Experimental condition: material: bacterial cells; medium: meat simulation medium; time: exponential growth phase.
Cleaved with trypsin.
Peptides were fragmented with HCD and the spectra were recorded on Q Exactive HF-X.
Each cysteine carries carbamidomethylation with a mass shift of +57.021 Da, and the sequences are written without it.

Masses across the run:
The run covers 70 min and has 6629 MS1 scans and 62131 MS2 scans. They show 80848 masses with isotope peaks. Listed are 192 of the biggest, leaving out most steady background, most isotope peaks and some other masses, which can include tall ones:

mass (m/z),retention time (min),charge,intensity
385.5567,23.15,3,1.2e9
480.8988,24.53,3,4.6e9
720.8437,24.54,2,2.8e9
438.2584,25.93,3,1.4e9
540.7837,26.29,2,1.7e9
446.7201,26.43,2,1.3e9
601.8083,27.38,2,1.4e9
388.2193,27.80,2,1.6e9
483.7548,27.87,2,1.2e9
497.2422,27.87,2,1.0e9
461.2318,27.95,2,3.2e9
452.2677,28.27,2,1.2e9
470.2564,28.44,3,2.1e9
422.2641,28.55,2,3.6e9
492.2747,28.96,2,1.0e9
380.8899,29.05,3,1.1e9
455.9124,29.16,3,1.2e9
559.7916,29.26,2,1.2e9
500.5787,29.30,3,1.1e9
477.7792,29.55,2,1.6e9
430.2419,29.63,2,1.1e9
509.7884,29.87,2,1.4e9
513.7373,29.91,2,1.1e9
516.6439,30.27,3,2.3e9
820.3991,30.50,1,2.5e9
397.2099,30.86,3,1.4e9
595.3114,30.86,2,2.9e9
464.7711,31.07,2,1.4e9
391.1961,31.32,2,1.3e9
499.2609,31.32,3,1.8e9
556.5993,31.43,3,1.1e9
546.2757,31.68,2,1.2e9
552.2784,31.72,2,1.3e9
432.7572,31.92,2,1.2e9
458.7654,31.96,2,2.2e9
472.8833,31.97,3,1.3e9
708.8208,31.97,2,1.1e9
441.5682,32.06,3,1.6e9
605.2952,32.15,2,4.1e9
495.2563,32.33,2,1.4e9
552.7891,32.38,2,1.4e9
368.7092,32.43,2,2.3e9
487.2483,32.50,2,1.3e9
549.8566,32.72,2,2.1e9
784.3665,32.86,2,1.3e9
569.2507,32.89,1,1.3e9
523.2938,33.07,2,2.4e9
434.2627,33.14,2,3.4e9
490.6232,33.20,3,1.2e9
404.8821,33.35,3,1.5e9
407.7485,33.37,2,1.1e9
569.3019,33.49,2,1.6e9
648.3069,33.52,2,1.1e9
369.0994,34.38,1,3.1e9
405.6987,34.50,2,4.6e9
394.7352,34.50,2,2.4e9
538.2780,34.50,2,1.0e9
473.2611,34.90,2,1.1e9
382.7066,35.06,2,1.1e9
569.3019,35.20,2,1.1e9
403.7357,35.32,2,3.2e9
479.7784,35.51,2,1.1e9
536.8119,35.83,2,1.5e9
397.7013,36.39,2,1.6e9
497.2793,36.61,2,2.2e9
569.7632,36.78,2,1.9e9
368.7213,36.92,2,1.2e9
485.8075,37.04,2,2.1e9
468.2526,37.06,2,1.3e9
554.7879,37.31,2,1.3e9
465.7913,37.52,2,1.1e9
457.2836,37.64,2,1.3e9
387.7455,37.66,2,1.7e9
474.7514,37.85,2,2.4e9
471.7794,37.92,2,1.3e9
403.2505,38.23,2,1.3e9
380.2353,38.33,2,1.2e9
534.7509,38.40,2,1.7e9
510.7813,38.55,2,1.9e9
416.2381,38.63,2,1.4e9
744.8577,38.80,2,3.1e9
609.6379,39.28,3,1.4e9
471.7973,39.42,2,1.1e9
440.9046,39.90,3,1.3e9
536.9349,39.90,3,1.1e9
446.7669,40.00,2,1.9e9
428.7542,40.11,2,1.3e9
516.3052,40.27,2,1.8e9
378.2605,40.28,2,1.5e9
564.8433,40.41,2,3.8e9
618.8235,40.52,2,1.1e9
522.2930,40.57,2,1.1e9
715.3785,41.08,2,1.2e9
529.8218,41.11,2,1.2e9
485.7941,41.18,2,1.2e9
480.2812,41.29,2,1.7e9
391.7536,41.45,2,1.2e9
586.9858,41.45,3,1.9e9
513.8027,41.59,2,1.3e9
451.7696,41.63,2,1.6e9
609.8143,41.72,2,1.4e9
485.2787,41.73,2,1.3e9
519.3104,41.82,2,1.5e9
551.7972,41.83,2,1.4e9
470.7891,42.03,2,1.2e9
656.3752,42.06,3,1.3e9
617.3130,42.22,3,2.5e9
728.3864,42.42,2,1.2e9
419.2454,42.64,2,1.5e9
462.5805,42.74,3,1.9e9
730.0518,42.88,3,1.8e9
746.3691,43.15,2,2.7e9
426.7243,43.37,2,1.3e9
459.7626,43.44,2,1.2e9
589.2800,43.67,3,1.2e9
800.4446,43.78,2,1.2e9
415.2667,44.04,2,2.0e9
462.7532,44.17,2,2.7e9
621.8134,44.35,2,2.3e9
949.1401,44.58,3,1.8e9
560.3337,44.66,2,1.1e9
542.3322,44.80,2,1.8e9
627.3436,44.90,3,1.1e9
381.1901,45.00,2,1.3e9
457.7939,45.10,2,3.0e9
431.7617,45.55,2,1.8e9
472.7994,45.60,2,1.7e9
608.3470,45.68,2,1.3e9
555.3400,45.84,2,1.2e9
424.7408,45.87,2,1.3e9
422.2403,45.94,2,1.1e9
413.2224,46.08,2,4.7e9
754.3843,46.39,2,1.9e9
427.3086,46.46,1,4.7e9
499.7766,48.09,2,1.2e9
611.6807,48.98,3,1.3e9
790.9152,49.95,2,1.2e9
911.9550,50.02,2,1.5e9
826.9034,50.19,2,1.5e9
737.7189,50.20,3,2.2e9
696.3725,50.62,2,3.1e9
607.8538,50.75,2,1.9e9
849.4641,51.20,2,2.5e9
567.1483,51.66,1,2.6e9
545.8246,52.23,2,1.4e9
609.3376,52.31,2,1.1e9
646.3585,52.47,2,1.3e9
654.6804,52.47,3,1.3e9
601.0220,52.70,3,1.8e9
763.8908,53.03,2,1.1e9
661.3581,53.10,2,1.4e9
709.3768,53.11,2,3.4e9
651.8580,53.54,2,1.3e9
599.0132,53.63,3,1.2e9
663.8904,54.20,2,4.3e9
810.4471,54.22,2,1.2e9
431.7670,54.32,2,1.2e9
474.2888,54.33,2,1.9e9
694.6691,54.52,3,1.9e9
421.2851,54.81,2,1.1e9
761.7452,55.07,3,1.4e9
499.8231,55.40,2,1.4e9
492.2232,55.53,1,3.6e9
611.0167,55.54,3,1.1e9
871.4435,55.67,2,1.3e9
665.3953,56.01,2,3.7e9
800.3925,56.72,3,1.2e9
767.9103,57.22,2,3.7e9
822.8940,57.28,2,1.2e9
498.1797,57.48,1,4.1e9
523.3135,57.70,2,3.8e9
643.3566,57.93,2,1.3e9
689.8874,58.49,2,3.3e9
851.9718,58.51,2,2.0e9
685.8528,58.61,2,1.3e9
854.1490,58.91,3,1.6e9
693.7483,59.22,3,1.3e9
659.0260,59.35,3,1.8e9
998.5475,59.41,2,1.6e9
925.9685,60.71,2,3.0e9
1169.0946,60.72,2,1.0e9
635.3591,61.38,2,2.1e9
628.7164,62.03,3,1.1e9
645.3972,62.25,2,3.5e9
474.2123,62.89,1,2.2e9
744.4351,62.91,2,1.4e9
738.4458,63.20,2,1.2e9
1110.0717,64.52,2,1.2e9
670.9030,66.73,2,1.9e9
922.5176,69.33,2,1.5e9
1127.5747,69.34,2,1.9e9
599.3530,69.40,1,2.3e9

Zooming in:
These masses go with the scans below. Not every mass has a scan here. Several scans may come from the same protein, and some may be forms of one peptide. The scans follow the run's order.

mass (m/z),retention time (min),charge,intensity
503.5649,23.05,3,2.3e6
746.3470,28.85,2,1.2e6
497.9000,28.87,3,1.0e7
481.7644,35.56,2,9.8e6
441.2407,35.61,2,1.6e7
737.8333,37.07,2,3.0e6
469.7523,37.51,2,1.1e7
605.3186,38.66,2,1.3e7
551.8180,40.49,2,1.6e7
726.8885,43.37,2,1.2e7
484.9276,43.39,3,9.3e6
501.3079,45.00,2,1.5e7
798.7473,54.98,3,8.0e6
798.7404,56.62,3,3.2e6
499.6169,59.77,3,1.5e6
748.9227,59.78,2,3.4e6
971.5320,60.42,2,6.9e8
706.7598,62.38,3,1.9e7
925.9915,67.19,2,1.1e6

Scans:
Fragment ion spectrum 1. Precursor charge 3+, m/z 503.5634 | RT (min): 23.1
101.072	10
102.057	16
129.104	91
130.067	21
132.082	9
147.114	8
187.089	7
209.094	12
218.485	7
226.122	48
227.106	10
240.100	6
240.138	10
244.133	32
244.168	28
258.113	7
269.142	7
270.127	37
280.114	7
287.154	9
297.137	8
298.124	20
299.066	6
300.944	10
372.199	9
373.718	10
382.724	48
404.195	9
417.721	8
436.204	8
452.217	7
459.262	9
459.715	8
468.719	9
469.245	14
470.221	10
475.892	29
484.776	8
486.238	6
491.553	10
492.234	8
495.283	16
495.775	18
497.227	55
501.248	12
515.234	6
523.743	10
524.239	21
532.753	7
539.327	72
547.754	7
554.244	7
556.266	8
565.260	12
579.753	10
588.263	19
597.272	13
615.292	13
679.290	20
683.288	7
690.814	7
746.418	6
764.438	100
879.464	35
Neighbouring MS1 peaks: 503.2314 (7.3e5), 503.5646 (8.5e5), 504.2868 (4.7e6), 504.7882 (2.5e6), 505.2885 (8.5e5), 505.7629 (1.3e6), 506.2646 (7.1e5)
Labelled peaks:
497.227 → prec-H2O^3+
524.239 → y8-NH3^2+
679.290 → y5
298.124 → b2-NH3
588.263 → y9-H2O^2+
102.057 → imm. E
615.292 → y5-CH4SO
597.272 → y9^2+
501.248 → y4-CH4SO
523.743 → y8-H2O^2+
101.072 → a1
372.199 → y6-CH4SO^2+
404.195 → y6^2+
287.154 → a2
468.719 → y7^2+
297.137 → b2-H2O
459.715 → y7-H2O^2+
436.204 → y3
554.244 → b4-H2O
683.288 → b5-H2O
532.753 → y8^2+
Proposed peptides:
1. QWEQEKNEM[Oxidation]NR picked at isotope +1, 99%
Protein: Arginine deiminase family protein (RAK27_03465, A0AAW9K1S5)

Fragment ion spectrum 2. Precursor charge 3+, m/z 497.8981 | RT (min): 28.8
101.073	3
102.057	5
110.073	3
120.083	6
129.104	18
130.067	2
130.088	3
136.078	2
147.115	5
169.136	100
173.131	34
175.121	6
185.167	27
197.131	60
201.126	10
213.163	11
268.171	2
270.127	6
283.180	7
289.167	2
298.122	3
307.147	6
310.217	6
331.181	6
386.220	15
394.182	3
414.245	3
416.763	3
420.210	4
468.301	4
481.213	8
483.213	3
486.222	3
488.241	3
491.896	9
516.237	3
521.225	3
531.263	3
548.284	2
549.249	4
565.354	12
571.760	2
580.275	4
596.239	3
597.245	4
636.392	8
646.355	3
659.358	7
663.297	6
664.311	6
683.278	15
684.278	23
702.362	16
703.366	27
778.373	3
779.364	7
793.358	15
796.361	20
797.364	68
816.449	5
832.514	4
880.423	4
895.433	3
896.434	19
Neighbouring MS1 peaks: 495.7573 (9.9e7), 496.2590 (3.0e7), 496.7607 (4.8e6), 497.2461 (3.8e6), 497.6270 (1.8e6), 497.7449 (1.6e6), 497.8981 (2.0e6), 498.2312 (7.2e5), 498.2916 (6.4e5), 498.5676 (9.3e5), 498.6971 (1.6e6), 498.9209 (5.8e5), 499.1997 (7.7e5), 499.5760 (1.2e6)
Labelled peaks:
684.278 → b5-NH3
683.278 → b5-H2O
491.896 → prec-H2O^3+
175.121 → y1
663.297 → y5
102.057 → imm. E
420.210 → y3
549.249 → y4
580.275 → y9-H2O^2+
101.073 → a1
516.237 → y8-NH3^2+
298.122 → b2-NH3
289.167 → y2
Proposed peptides:
1. QWEQEKNEMNR, 90%
Protein: Arginine deiminase family protein (RAK27_03465, A0AAW9K1S5)
Likely interfering peptide: RSGETKPVAPPVPR, charge 3, m/z 497.63; its peaks: y4 468.301, b5 531.263, y5 565.354, y6 636.392, b6 659.358, y8 832.514

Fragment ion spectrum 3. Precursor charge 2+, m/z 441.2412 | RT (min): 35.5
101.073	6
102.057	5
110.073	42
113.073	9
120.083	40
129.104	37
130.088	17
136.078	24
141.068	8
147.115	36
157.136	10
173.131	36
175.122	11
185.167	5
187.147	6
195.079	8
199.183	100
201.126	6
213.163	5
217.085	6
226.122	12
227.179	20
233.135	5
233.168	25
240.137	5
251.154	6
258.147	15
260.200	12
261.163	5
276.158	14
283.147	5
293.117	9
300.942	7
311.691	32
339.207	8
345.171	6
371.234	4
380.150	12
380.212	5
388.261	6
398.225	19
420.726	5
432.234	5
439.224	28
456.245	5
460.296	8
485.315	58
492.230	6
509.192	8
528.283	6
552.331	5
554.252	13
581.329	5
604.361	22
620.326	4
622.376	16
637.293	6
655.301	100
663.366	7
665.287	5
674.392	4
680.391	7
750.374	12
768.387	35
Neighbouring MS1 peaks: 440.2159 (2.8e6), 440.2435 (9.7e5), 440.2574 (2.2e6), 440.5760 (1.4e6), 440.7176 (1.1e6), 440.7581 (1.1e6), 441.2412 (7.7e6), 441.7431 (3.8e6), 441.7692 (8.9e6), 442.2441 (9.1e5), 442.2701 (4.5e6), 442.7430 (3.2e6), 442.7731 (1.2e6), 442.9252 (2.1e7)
Labelled peaks:
655.301 → y5
199.183 → a2
129.104 → y1-H2O
147.115 → y1
768.387 → y6
439.224 → y3
136.078 → imm. Y
227.179 → b2
130.088 → y1-NH3
258.147 → y2-H2O
276.158 → y2
554.252 → y4
750.374 → y6-H2O
380.150 → int. TDY
293.117 → int. YE
509.192 → int. TDYE
217.085 → int. TD
637.293 → y5-H2O
102.057 → imm. E
432.234 → prec-H2O^2+
Proposed peptides:
1. LLTDYEK, 98%
Protein: Arginine deiminase family protein (RAK27_03465, A0AAW9K1S5)
Likely interfering peptide: FLHPQLK, charge 2, m/z 441.77; its peaks: y2 260.200, b2 261.163, y3 388.261, b3 398.225, y4 485.315, y5 622.376

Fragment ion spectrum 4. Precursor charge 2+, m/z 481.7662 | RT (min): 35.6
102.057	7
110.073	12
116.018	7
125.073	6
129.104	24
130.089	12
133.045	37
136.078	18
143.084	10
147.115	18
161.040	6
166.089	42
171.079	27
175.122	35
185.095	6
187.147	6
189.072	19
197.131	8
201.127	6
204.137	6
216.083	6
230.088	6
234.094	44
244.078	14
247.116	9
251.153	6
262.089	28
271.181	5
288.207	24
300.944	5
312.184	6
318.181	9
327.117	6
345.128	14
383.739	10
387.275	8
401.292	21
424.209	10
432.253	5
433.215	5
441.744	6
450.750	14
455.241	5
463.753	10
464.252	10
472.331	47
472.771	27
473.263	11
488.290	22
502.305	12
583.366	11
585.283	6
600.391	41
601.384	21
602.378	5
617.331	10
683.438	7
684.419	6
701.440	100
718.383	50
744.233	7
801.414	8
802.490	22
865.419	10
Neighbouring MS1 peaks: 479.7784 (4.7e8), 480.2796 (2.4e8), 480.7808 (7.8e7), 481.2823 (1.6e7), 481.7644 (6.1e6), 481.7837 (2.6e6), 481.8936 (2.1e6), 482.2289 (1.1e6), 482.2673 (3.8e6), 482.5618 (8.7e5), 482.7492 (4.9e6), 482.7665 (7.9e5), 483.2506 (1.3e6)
Labelled peaks:
701.440 → y6
472.331 → y4
234.094 → a2
600.391 → y5
133.045 → a1
175.122 → y1
262.089 → b2
288.207 → y2
802.490 → y7
401.292 → y3
345.128 → b3-H2O
244.078 → b2-H2O
583.366 → y5-NH3
684.419 → y6-NH3
271.181 → y2-NH3
Proposed peptides:
1. CTTQALLR, 99%
Protein: Arginine deiminase family protein (RAK27_03465, A0AAW9K1S5)
Likely interfering peptide: VM[Oxidation]TDDVIR, charge 2, m/z 482.75; its peaks: b2 247.116, y3 387.275, y4 502.305, y5 617.331, y6 718.383, y7 865.419

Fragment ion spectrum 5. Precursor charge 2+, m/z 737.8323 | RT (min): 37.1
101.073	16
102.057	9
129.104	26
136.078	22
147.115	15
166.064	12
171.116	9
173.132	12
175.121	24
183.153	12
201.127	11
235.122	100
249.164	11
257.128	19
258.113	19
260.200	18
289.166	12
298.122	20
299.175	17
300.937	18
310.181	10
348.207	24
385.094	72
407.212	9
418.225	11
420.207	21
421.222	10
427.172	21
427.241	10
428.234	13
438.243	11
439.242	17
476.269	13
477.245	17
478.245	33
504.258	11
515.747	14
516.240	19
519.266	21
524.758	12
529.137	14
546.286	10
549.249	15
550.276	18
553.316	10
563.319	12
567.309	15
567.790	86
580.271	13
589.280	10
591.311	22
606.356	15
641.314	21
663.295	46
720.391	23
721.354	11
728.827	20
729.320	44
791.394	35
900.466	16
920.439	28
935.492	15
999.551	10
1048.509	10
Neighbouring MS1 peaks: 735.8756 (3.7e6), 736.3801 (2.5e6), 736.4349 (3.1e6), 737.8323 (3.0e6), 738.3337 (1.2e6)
Against scan 2, this peptide measures about 17.02 Da lighter. Shared peaks include that scan's y1, y2, y3, y4 and y5.
Labelled peaks:
663.295 → y5
729.320 → prec-NH3^2+
791.394 → y6
920.439 → y7
175.121 → y1
427.172 → b3
420.207 → y3
298.122 → b2
728.827 → prec-H2O^2+
516.240 → y8-NH3^2+
101.073 → imm. Q
549.249 → y4
515.747 → y8-H2O^2+
580.271 → y9-H2O^2+
524.758 → y8^2+
289.166 → y2
589.280 → y9^2+
102.057 → imm. E
Proposed peptides:
1. [Gln->pyro-Glu]-QWEQEKNEMNR, 99%
Protein: Arginine deiminase family protein (RAK27_03465, A0AAW9K1S5)

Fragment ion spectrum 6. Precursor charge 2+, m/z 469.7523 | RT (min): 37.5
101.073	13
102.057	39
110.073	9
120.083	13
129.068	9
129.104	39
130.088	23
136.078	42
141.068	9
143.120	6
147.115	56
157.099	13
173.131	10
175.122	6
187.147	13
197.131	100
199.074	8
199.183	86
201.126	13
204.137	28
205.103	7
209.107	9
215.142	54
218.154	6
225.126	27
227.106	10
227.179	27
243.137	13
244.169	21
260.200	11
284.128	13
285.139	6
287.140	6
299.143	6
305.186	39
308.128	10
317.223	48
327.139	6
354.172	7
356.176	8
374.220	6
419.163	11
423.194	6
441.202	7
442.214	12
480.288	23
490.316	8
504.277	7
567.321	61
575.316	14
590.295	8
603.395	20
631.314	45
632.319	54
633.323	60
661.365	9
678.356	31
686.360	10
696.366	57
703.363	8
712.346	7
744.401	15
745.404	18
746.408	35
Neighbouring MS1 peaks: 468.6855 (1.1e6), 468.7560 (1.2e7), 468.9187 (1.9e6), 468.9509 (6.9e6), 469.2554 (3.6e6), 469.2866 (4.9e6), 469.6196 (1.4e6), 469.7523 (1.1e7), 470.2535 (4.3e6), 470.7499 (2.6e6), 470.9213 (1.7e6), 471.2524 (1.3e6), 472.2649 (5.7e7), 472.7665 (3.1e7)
Labelled peaks:
567.321 → y5
696.366 → y6
147.115 → y1
215.142 → a2
317.223 → y3
136.078 → imm. Y
129.104 → y1-H2O
102.057 → a1
678.356 → y6-H2O
225.126 → b2-H2O
480.288 → y4
130.088 → y1-NH3
243.137 → b2
260.200 → y2
308.128 → int. SYG
354.172 → b3-H2O
441.202 → b4-H2O
Proposed peptides:
1. ELESYGIK, 99%
Protein: Arginine deiminase family protein (RAK27_03465, A0AAW9K1S5)

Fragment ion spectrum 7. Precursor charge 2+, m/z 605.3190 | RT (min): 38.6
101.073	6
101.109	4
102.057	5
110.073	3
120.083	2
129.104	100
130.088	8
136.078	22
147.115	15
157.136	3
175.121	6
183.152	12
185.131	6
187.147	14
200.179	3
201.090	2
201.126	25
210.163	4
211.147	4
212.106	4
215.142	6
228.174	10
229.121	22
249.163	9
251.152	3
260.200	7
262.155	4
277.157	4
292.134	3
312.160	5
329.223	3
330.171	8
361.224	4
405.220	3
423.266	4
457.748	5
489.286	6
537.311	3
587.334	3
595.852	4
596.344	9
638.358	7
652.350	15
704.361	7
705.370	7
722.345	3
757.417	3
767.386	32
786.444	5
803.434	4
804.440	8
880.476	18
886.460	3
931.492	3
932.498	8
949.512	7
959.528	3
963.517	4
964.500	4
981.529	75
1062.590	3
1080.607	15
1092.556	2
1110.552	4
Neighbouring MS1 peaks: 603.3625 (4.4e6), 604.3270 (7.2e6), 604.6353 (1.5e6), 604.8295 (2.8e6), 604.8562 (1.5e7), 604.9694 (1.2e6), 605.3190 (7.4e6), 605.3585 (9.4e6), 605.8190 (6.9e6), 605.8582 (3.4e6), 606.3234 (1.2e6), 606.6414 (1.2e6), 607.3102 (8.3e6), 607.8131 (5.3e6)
Labelled peaks:
767.386 → y6
201.126 → a2
229.121 → b2
136.078 → imm. Y
652.350 → y5
330.171 → b3
175.121 → y1
101.073 → imm. Q
489.286 → y4
312.160 → b3-H2O
102.057 → imm. E
361.224 → y3
262.155 → y2
1110.552 → y9
1092.556 → y9-H2O
Proposed peptides:
1. VETLDYQVSR, 99%
Protein: Arginine deiminase family protein (RAK27_03465, A0AAW9K1S5)
Likely interfering peptide: KVTIETNYLK, charge 2, m/z 604.86; its peaks: y1 147.115, b2 228.174, y2 260.200, b3 329.223, y3 423.266, y4 537.311, y5 638.358, b7 786.444, b8 949.512, y9 1080.607

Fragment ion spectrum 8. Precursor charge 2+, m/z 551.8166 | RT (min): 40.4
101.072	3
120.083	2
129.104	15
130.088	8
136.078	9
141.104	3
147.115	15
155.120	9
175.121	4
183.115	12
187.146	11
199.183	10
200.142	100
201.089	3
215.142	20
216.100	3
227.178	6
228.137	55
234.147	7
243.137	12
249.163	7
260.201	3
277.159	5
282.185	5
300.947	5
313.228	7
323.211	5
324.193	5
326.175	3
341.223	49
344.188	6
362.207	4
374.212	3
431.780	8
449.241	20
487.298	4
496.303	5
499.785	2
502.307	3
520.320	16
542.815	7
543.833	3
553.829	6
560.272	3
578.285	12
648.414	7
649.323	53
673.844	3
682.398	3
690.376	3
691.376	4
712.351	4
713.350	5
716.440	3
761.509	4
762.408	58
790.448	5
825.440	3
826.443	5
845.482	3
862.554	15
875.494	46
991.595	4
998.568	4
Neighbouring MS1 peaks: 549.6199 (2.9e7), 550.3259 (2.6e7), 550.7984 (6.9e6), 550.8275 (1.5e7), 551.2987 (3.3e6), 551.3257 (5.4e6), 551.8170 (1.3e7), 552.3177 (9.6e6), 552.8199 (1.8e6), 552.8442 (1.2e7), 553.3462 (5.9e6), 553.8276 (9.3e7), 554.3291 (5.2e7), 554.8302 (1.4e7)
Labelled peaks:
200.142 → a2
762.408 → y7
228.137 → b2
649.323 → y6
341.223 → b3
875.494 → y8
449.241 → y4
147.115 → y1
129.104 → y1-H2O
578.285 → y5
199.183 → int. LL-CO
130.088 → y1-NH3
542.815 → prec-H2O^2+
234.147 → y2
313.228 → a3
227.178 → int. LL
323.211 → b3-H2O
324.193 → b3-NH3
362.207 → y3
101.072 → imm. Q
201.089 → int. AE
560.272 → y5-H2O
216.100 → int. SQ
Proposed peptides:
1. NLLIAESQSK, 99%
Protein: Arginine deiminase family protein (RAK27_03465, A0AAW9K1S5)

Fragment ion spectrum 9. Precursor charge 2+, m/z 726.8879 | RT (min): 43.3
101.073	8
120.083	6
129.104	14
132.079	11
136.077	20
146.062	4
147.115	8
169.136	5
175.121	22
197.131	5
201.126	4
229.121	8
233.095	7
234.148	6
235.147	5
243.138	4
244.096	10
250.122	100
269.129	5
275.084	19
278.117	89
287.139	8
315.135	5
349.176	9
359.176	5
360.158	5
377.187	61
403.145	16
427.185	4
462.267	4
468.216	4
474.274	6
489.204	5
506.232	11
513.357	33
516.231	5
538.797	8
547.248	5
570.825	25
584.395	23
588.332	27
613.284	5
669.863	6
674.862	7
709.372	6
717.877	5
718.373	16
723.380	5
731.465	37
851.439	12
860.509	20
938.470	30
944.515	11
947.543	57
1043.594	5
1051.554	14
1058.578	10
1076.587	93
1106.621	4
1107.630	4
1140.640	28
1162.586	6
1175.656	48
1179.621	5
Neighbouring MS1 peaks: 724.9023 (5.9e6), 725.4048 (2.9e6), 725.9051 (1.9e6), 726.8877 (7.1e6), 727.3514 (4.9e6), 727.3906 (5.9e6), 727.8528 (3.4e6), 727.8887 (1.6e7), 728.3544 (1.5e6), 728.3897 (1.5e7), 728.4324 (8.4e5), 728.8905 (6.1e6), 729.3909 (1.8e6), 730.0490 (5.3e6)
Labelled peaks:
250.122 → a2
1076.587 → y9
278.117 → b2
377.187 → b3
947.543 → y8
1175.656 → y10
731.465 → y6
513.357 → y4
588.332 → y10^2+
584.395 → y5
175.121 → y1
136.077 → imm. Y
860.509 → y7
718.373 → prec-NH3^2+
506.232 → b4
1058.578 → y9-H2O
229.121 → int. VE
538.797 → y9^2+
669.863 → y11^2+
474.274 → y8^2+
120.083 → imm. F
717.877 → prec-H2O^2+
489.204 → b4-NH3
359.176 → b3-H2O
360.158 → b3-NH3
201.126 → int. VE-CO
Proposed peptides:
1. NYVESEFAPLKR, 99%
Protein: Arginine deiminase family protein (RAK27_03465, A0AAW9K1S5)
Likely interfering peptide: NCQLSGANFIDSK, charge 2, m/z 727.35; its peaks: y1 147.115, y2 234.148, b2 275.084, y3 349.176, b3 403.145, b4 516.231, y6 723.380, y8 851.439, y9 938.470, y10 1051.554, y11 1179.621

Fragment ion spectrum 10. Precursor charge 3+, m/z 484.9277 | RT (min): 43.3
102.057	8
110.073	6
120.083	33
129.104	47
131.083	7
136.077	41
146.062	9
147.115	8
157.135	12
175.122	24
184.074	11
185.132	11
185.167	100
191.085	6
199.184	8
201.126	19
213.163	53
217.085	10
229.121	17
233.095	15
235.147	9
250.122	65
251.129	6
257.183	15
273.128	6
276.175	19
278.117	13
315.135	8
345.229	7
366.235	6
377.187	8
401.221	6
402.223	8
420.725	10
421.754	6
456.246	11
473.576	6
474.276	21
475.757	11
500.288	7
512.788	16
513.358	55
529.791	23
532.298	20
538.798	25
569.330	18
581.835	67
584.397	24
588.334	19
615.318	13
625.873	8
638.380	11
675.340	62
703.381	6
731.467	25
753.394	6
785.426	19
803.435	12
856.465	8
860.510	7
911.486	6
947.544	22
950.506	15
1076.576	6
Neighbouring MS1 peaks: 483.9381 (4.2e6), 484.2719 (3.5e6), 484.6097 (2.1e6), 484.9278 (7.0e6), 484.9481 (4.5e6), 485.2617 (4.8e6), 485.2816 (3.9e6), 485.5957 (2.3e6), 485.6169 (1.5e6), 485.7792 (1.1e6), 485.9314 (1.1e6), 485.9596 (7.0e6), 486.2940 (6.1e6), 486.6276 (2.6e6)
The same neutral mass as scan 9, at another charge and at about the same time. Recurring here: that scan's y4, y5, y6, y7, y8, y8^2+, y9^2+ and y10^2+.
Labelled peaks:
250.122 → a2
513.358 → y4
136.077 → imm. Y
120.083 → imm. F
731.467 → y6
538.798 → y9^2+
584.397 → y5
175.122 → y1
529.791 → y9-H2O^2+
947.544 → y8
474.276 → y8^2+
588.334 → y10^2+
257.183 → y4^2+
278.117 → b2
102.057 → imm. E
377.187 → b3
860.510 → y7
366.235 → y6^2+
421.754 → y7-H2O^2+
Proposed peptides:
1. NYVESEFAPLKR, 99%
Protein: Arginine deiminase family protein (RAK27_03465, A0AAW9K1S5)
Likely interfering peptide: LAGIDVPER, charge 2, m/z 485.28; its peaks: b2 185.132, y3 401.221, y4 500.288, y5 615.318, y7 785.426, y8 856.465

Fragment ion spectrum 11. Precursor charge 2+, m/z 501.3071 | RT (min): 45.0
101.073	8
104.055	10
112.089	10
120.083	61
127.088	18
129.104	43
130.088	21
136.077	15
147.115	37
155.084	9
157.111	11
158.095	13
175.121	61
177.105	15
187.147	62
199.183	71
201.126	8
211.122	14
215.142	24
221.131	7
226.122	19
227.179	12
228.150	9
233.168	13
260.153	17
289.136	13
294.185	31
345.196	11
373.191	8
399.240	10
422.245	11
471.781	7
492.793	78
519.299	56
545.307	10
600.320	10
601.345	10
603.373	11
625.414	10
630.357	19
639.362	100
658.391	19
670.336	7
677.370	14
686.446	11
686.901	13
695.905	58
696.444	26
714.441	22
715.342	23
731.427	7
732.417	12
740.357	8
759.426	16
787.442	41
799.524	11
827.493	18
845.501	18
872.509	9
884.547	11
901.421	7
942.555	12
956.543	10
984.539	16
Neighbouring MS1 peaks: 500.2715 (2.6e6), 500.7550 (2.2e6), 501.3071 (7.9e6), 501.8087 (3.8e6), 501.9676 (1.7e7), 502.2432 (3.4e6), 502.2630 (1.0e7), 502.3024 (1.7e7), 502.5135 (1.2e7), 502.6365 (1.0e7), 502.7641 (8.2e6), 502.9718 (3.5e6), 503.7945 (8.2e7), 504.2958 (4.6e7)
Labelled peaks:
492.793 → prec-NH3^2+
175.121 → y1
696.444 → b6
827.493 → b7
845.501 → y7
158.095 → y1-NH3
289.136 → y2-NH3
732.417 → y6
157.111 → y1-H2O
603.373 → y5
112.089 → imm. R-NH3
399.240 → b3
625.414 → b5
104.055 → imm. M
Proposed peptides:
1. RLEILAMR, 99%
Protein: Arginine deiminase family protein (RAK27_03465, A0AAW9K1S5)
Likely interfering peptide: IIARPYLGTPGAFK, charge 3, m/z 501.97; its peaks: y1 147.115, b2 227.179, y2 294.185, y4 422.245, y5 519.299, y7 677.370, b6 714.441, b8 884.547

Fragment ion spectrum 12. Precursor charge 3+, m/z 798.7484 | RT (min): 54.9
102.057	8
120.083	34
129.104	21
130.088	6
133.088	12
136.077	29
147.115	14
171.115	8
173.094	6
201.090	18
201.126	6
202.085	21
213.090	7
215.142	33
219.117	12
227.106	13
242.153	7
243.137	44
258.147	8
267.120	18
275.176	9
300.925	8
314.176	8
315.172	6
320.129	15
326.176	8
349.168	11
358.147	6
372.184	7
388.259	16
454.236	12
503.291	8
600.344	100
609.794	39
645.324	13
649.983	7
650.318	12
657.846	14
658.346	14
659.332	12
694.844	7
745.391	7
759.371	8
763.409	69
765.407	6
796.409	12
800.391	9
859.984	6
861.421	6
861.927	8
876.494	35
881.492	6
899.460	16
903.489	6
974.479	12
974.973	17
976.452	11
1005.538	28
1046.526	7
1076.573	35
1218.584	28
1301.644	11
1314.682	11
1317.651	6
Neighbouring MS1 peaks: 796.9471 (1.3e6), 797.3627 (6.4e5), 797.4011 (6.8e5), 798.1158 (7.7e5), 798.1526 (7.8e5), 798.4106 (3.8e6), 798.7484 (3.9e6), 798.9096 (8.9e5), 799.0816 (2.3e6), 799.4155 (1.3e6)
Labelled peaks:
600.344 → y5
763.409 → y6
243.137 → b2
609.794 → b11^2+
876.494 → y7
1076.573 → y9
120.083 → imm. F
215.142 → a2
136.077 → imm. Y
1218.584 → b11
1005.538 → y8
129.104 → y1-H2O
201.090 → int. AE
388.259 → y3
899.460 → b8
320.129 → int. FGD
147.115 → y1
650.318 → b12-H2O^2+
454.236 → int. PDLQ
659.332 → b12^2+
800.391 → b7
275.176 → y2
171.115 → int. VA
503.291 → y4
326.176 → int. PDL
102.057 → imm. E
759.371 → b14^2+
258.147 → y2-NH3
314.176 → int. AEL
1046.526 → b9
694.844 → b13^2+
372.184 → b3
213.090 → int. PD
745.391 → y6-H2O
242.153 → int. LQ
130.088 → y1-NH3
315.172 → int. GKE
1317.651 → b12
173.094 → int. AE-CO
Proposed peptides:
1. LEENGKEVFGDVAELYPDLQK picked at isotope +1, 99%
Protein: Arginine deiminase family protein (RAK27_03465, A0AAW9K1S5)

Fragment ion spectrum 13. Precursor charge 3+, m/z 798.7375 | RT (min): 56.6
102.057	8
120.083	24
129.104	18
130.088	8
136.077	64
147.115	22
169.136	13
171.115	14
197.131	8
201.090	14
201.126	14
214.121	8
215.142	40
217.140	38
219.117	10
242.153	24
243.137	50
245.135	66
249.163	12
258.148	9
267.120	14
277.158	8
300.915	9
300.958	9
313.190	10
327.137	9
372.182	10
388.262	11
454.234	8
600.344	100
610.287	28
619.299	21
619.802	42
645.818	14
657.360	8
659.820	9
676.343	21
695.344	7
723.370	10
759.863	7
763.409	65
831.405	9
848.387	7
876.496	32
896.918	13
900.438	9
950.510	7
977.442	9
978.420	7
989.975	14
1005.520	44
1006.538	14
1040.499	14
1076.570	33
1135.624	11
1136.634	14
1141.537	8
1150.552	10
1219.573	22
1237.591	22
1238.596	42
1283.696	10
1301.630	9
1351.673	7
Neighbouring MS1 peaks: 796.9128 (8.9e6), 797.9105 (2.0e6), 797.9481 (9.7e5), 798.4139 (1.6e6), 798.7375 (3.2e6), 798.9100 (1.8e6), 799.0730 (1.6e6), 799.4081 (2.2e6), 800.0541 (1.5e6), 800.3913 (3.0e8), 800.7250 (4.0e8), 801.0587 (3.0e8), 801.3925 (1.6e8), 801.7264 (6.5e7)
Labelled peaks:
600.344 → y5
763.409 → y6
136.077 → imm. Y
243.137 → b2
215.142 → a2
1076.570 → y9
876.496 → y7
610.287 → b11^2+
120.083 → imm. F
242.153 → int. LQ
1219.573 → b11
147.115 → y1
129.104 → y1-H2O
171.115 → int. VA
201.090 → int. AE
249.163 → int. LY-CO
388.262 → y3
372.182 → b3
258.148 → y2-NH3
659.820 → b12^2+
900.438 → b8
130.088 → y1-NH3
102.057 → imm. E
454.234 → int. PDLQ
277.158 → int. LY
695.344 → b13^2+
759.863 → b14^2+
Proposed peptides:
1. LEEN[Deamidated]GKEVFGDVAELYPDLQK, 90%
Protein: Arginine deiminase family protein (RAK27_03465, A0AAW9K1S5)

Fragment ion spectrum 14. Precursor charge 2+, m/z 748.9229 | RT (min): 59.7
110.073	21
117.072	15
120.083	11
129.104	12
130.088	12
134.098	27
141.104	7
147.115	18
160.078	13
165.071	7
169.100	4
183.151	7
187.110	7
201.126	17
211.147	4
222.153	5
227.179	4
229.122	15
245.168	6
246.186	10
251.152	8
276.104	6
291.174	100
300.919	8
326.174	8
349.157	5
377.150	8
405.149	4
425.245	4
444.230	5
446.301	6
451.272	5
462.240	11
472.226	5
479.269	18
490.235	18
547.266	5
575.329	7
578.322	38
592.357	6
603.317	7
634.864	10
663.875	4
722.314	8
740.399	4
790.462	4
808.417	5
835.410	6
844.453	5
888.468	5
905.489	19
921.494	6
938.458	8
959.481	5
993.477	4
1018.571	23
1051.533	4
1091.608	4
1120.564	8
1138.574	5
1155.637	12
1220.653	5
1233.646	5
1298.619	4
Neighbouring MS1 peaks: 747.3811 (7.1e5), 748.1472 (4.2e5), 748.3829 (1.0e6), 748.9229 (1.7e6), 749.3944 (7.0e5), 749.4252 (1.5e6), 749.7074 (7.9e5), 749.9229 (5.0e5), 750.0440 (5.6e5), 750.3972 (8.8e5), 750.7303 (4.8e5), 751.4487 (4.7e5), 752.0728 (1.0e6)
Labelled peaks:
578.322 → y10^2+
1018.571 → y9
110.073 → imm. H
905.489 → y8
147.115 → y1
479.269 → b4
201.126 → a2
229.122 → b2
130.088 → y1-NH3
129.104 → y1-H2O
1155.637 → y10
246.186 → y2
634.864 → y11^2+
251.152 → int. LH
1120.564 → b10-H2O
938.458 → b8
592.357 → b5
446.301 → y4
1233.646 → b11-H2O
888.468 → y8-NH3
1138.574 → b10
451.272 → a4
1051.533 → b9
227.179 → int. IL
790.462 → y7
Proposed peptides:
1. DILHLDCALSLVK, 99%
Protein: Arginine deiminase family protein (RAK27_03465, A0AAW9K1S5)

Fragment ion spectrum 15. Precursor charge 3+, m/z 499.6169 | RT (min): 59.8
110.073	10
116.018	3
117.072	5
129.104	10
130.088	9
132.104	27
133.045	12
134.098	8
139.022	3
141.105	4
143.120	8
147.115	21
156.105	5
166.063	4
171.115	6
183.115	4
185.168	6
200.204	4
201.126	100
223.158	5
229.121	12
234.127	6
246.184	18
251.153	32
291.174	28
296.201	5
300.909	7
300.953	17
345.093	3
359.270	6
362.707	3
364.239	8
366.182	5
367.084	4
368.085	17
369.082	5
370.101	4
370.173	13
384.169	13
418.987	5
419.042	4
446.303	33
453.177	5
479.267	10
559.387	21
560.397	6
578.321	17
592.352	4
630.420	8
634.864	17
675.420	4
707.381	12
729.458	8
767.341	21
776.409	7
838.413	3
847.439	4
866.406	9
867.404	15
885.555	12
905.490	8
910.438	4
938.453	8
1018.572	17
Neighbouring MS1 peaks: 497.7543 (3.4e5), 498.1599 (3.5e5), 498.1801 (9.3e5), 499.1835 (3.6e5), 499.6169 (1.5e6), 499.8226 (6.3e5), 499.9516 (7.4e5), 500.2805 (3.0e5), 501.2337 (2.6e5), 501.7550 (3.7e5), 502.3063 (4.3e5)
Same neutral mass as scan 14, at another charge and at about the same time. Recurring here: that scan's b8, y1, y2, y4, y8, y9, y10^2+ and y11^2+.
Labelled peaks:
201.126 → a2
446.303 → y4
251.153 → int. LH
147.115 → y1
559.387 → y5
246.184 → y2
578.321 → y10^2+
634.864 → y11^2+
1018.572 → y9
867.404 → b7
707.381 → b6
133.045 → imm. C(cam)
229.121 → b2
129.104 → y1-H2O
479.267 → b4
110.073 → imm. H
130.088 → y1-NH3
938.453 → b8
364.239 → int. ILH
630.420 → y6
905.490 → y8
359.270 → y3
366.182 → int. HLD
223.158 → int. LH-CO
592.352 → b5
Proposed peptides:
1. DILHLDCALSLVK, 99%
Protein: Arginine deiminase family protein (RAK27_03465, A0AAW9K1S5)

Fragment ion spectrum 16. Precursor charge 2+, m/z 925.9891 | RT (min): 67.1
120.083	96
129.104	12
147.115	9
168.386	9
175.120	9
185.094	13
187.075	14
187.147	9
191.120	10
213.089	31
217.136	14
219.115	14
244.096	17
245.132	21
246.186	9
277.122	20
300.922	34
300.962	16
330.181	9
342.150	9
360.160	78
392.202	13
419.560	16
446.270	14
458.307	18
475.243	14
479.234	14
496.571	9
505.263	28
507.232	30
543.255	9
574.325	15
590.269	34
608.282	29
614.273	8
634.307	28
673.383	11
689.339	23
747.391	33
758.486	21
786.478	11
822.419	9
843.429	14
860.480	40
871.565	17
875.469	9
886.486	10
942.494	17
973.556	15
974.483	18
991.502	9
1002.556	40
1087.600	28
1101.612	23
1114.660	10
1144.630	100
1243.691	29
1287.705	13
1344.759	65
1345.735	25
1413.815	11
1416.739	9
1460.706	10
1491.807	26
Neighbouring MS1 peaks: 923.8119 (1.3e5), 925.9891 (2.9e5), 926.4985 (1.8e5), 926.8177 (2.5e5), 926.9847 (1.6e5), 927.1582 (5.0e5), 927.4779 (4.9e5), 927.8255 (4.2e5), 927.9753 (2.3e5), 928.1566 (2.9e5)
Labelled peaks:
1144.630 → y10
120.083 → imm. F
360.160 → b3
1344.759 → y12
860.480 → y7
590.269 → b5-H2O
747.391 → y6
213.089 → b2
507.232 → b4
608.282 → b5
1243.691 → y11
505.263 → y4
634.307 → y5
1087.600 → y9
1491.807 → y13
689.339 → b6-H2O
245.132 → int. PF
974.483 → b9-NH3
973.556 → y8
187.075 → int. EG
217.136 → int. PF-CO
479.234 → a4
843.429 → y7-NH3
185.094 → a2
392.202 → int. PFF
991.502 → b9
342.150 → b3-H2O
175.120 → y1
Proposed peptides:
1. DPFFTVGNLIIEGCLR, 99%
Protein: Arginine deiminase family protein (RAK27_03465, A0AAW9K1S5)

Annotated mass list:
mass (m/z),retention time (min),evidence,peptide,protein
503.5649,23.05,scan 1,QWEQEKNEM[Oxidation]NR picked at isotope +1,Arginine deiminase family protein (A0AAW9K1S5)
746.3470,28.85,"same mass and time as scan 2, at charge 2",QWEQEKNEMNR,Arginine deiminase family protein (A0AAW9K1S5)
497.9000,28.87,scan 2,QWEQEKNEMNR,Arginine deiminase family protein (A0AAW9K1S5)
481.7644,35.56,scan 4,CTTQALLR,Arginine deiminase family protein (A0AAW9K1S5)
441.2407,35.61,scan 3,LLTDYEK,Arginine deiminase family protein (A0AAW9K1S5)
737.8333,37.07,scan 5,[Gln->pyro-Glu]-QWEQEKNEMNR,Arginine deiminase family protein (A0AAW9K1S5)
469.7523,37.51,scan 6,ELESYGIK,Arginine deiminase family protein (A0AAW9K1S5)
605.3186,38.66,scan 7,VETLDYQVSR,Arginine deiminase family protein (A0AAW9K1S5)
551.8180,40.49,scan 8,NLLIAESQSK,Arginine deiminase family protein (A0AAW9K1S5)
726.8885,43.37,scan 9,NYVESEFAPLKR,Arginine deiminase family protein (A0AAW9K1S5)
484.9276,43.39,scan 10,NYVESEFAPLKR,Arginine deiminase family protein (A0AAW9K1S5)
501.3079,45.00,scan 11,RLEILAMR,Arginine deiminase family protein (A0AAW9K1S5)
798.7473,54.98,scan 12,LEENGKEVFGDVAELYPDLQK picked at isotope +1,Arginine deiminase family protein (A0AAW9K1S5)
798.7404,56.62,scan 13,LEEN[Deamidated]GKEVFGDVAELYPDLQK,Arginine deiminase family protein (A0AAW9K1S5)
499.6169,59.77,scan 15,DILHLDCALSLVK,Arginine deiminase family protein (A0AAW9K1S5)
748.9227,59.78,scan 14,DILHLDCALSLVK,Arginine deiminase family protein (A0AAW9K1S5)
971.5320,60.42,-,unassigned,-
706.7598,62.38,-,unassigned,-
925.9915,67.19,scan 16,DPFFTVGNLIIEGCLR,Arginine deiminase family protein (A0AAW9K1S5)

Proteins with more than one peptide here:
- Scans 1, 2, 3, 4, 5, 6, 7, 8, 9, 10, 11, 12, 13, 14, 15 and 16: 11 peptides of Arginine deiminase family protein (RAK27_03465, A0AAW9K1S5). These scans cover residues 4-15, 44-75, 89-95, 112-127, 132-149, 221-233, 292-309 and 317-324 of its 328 residues.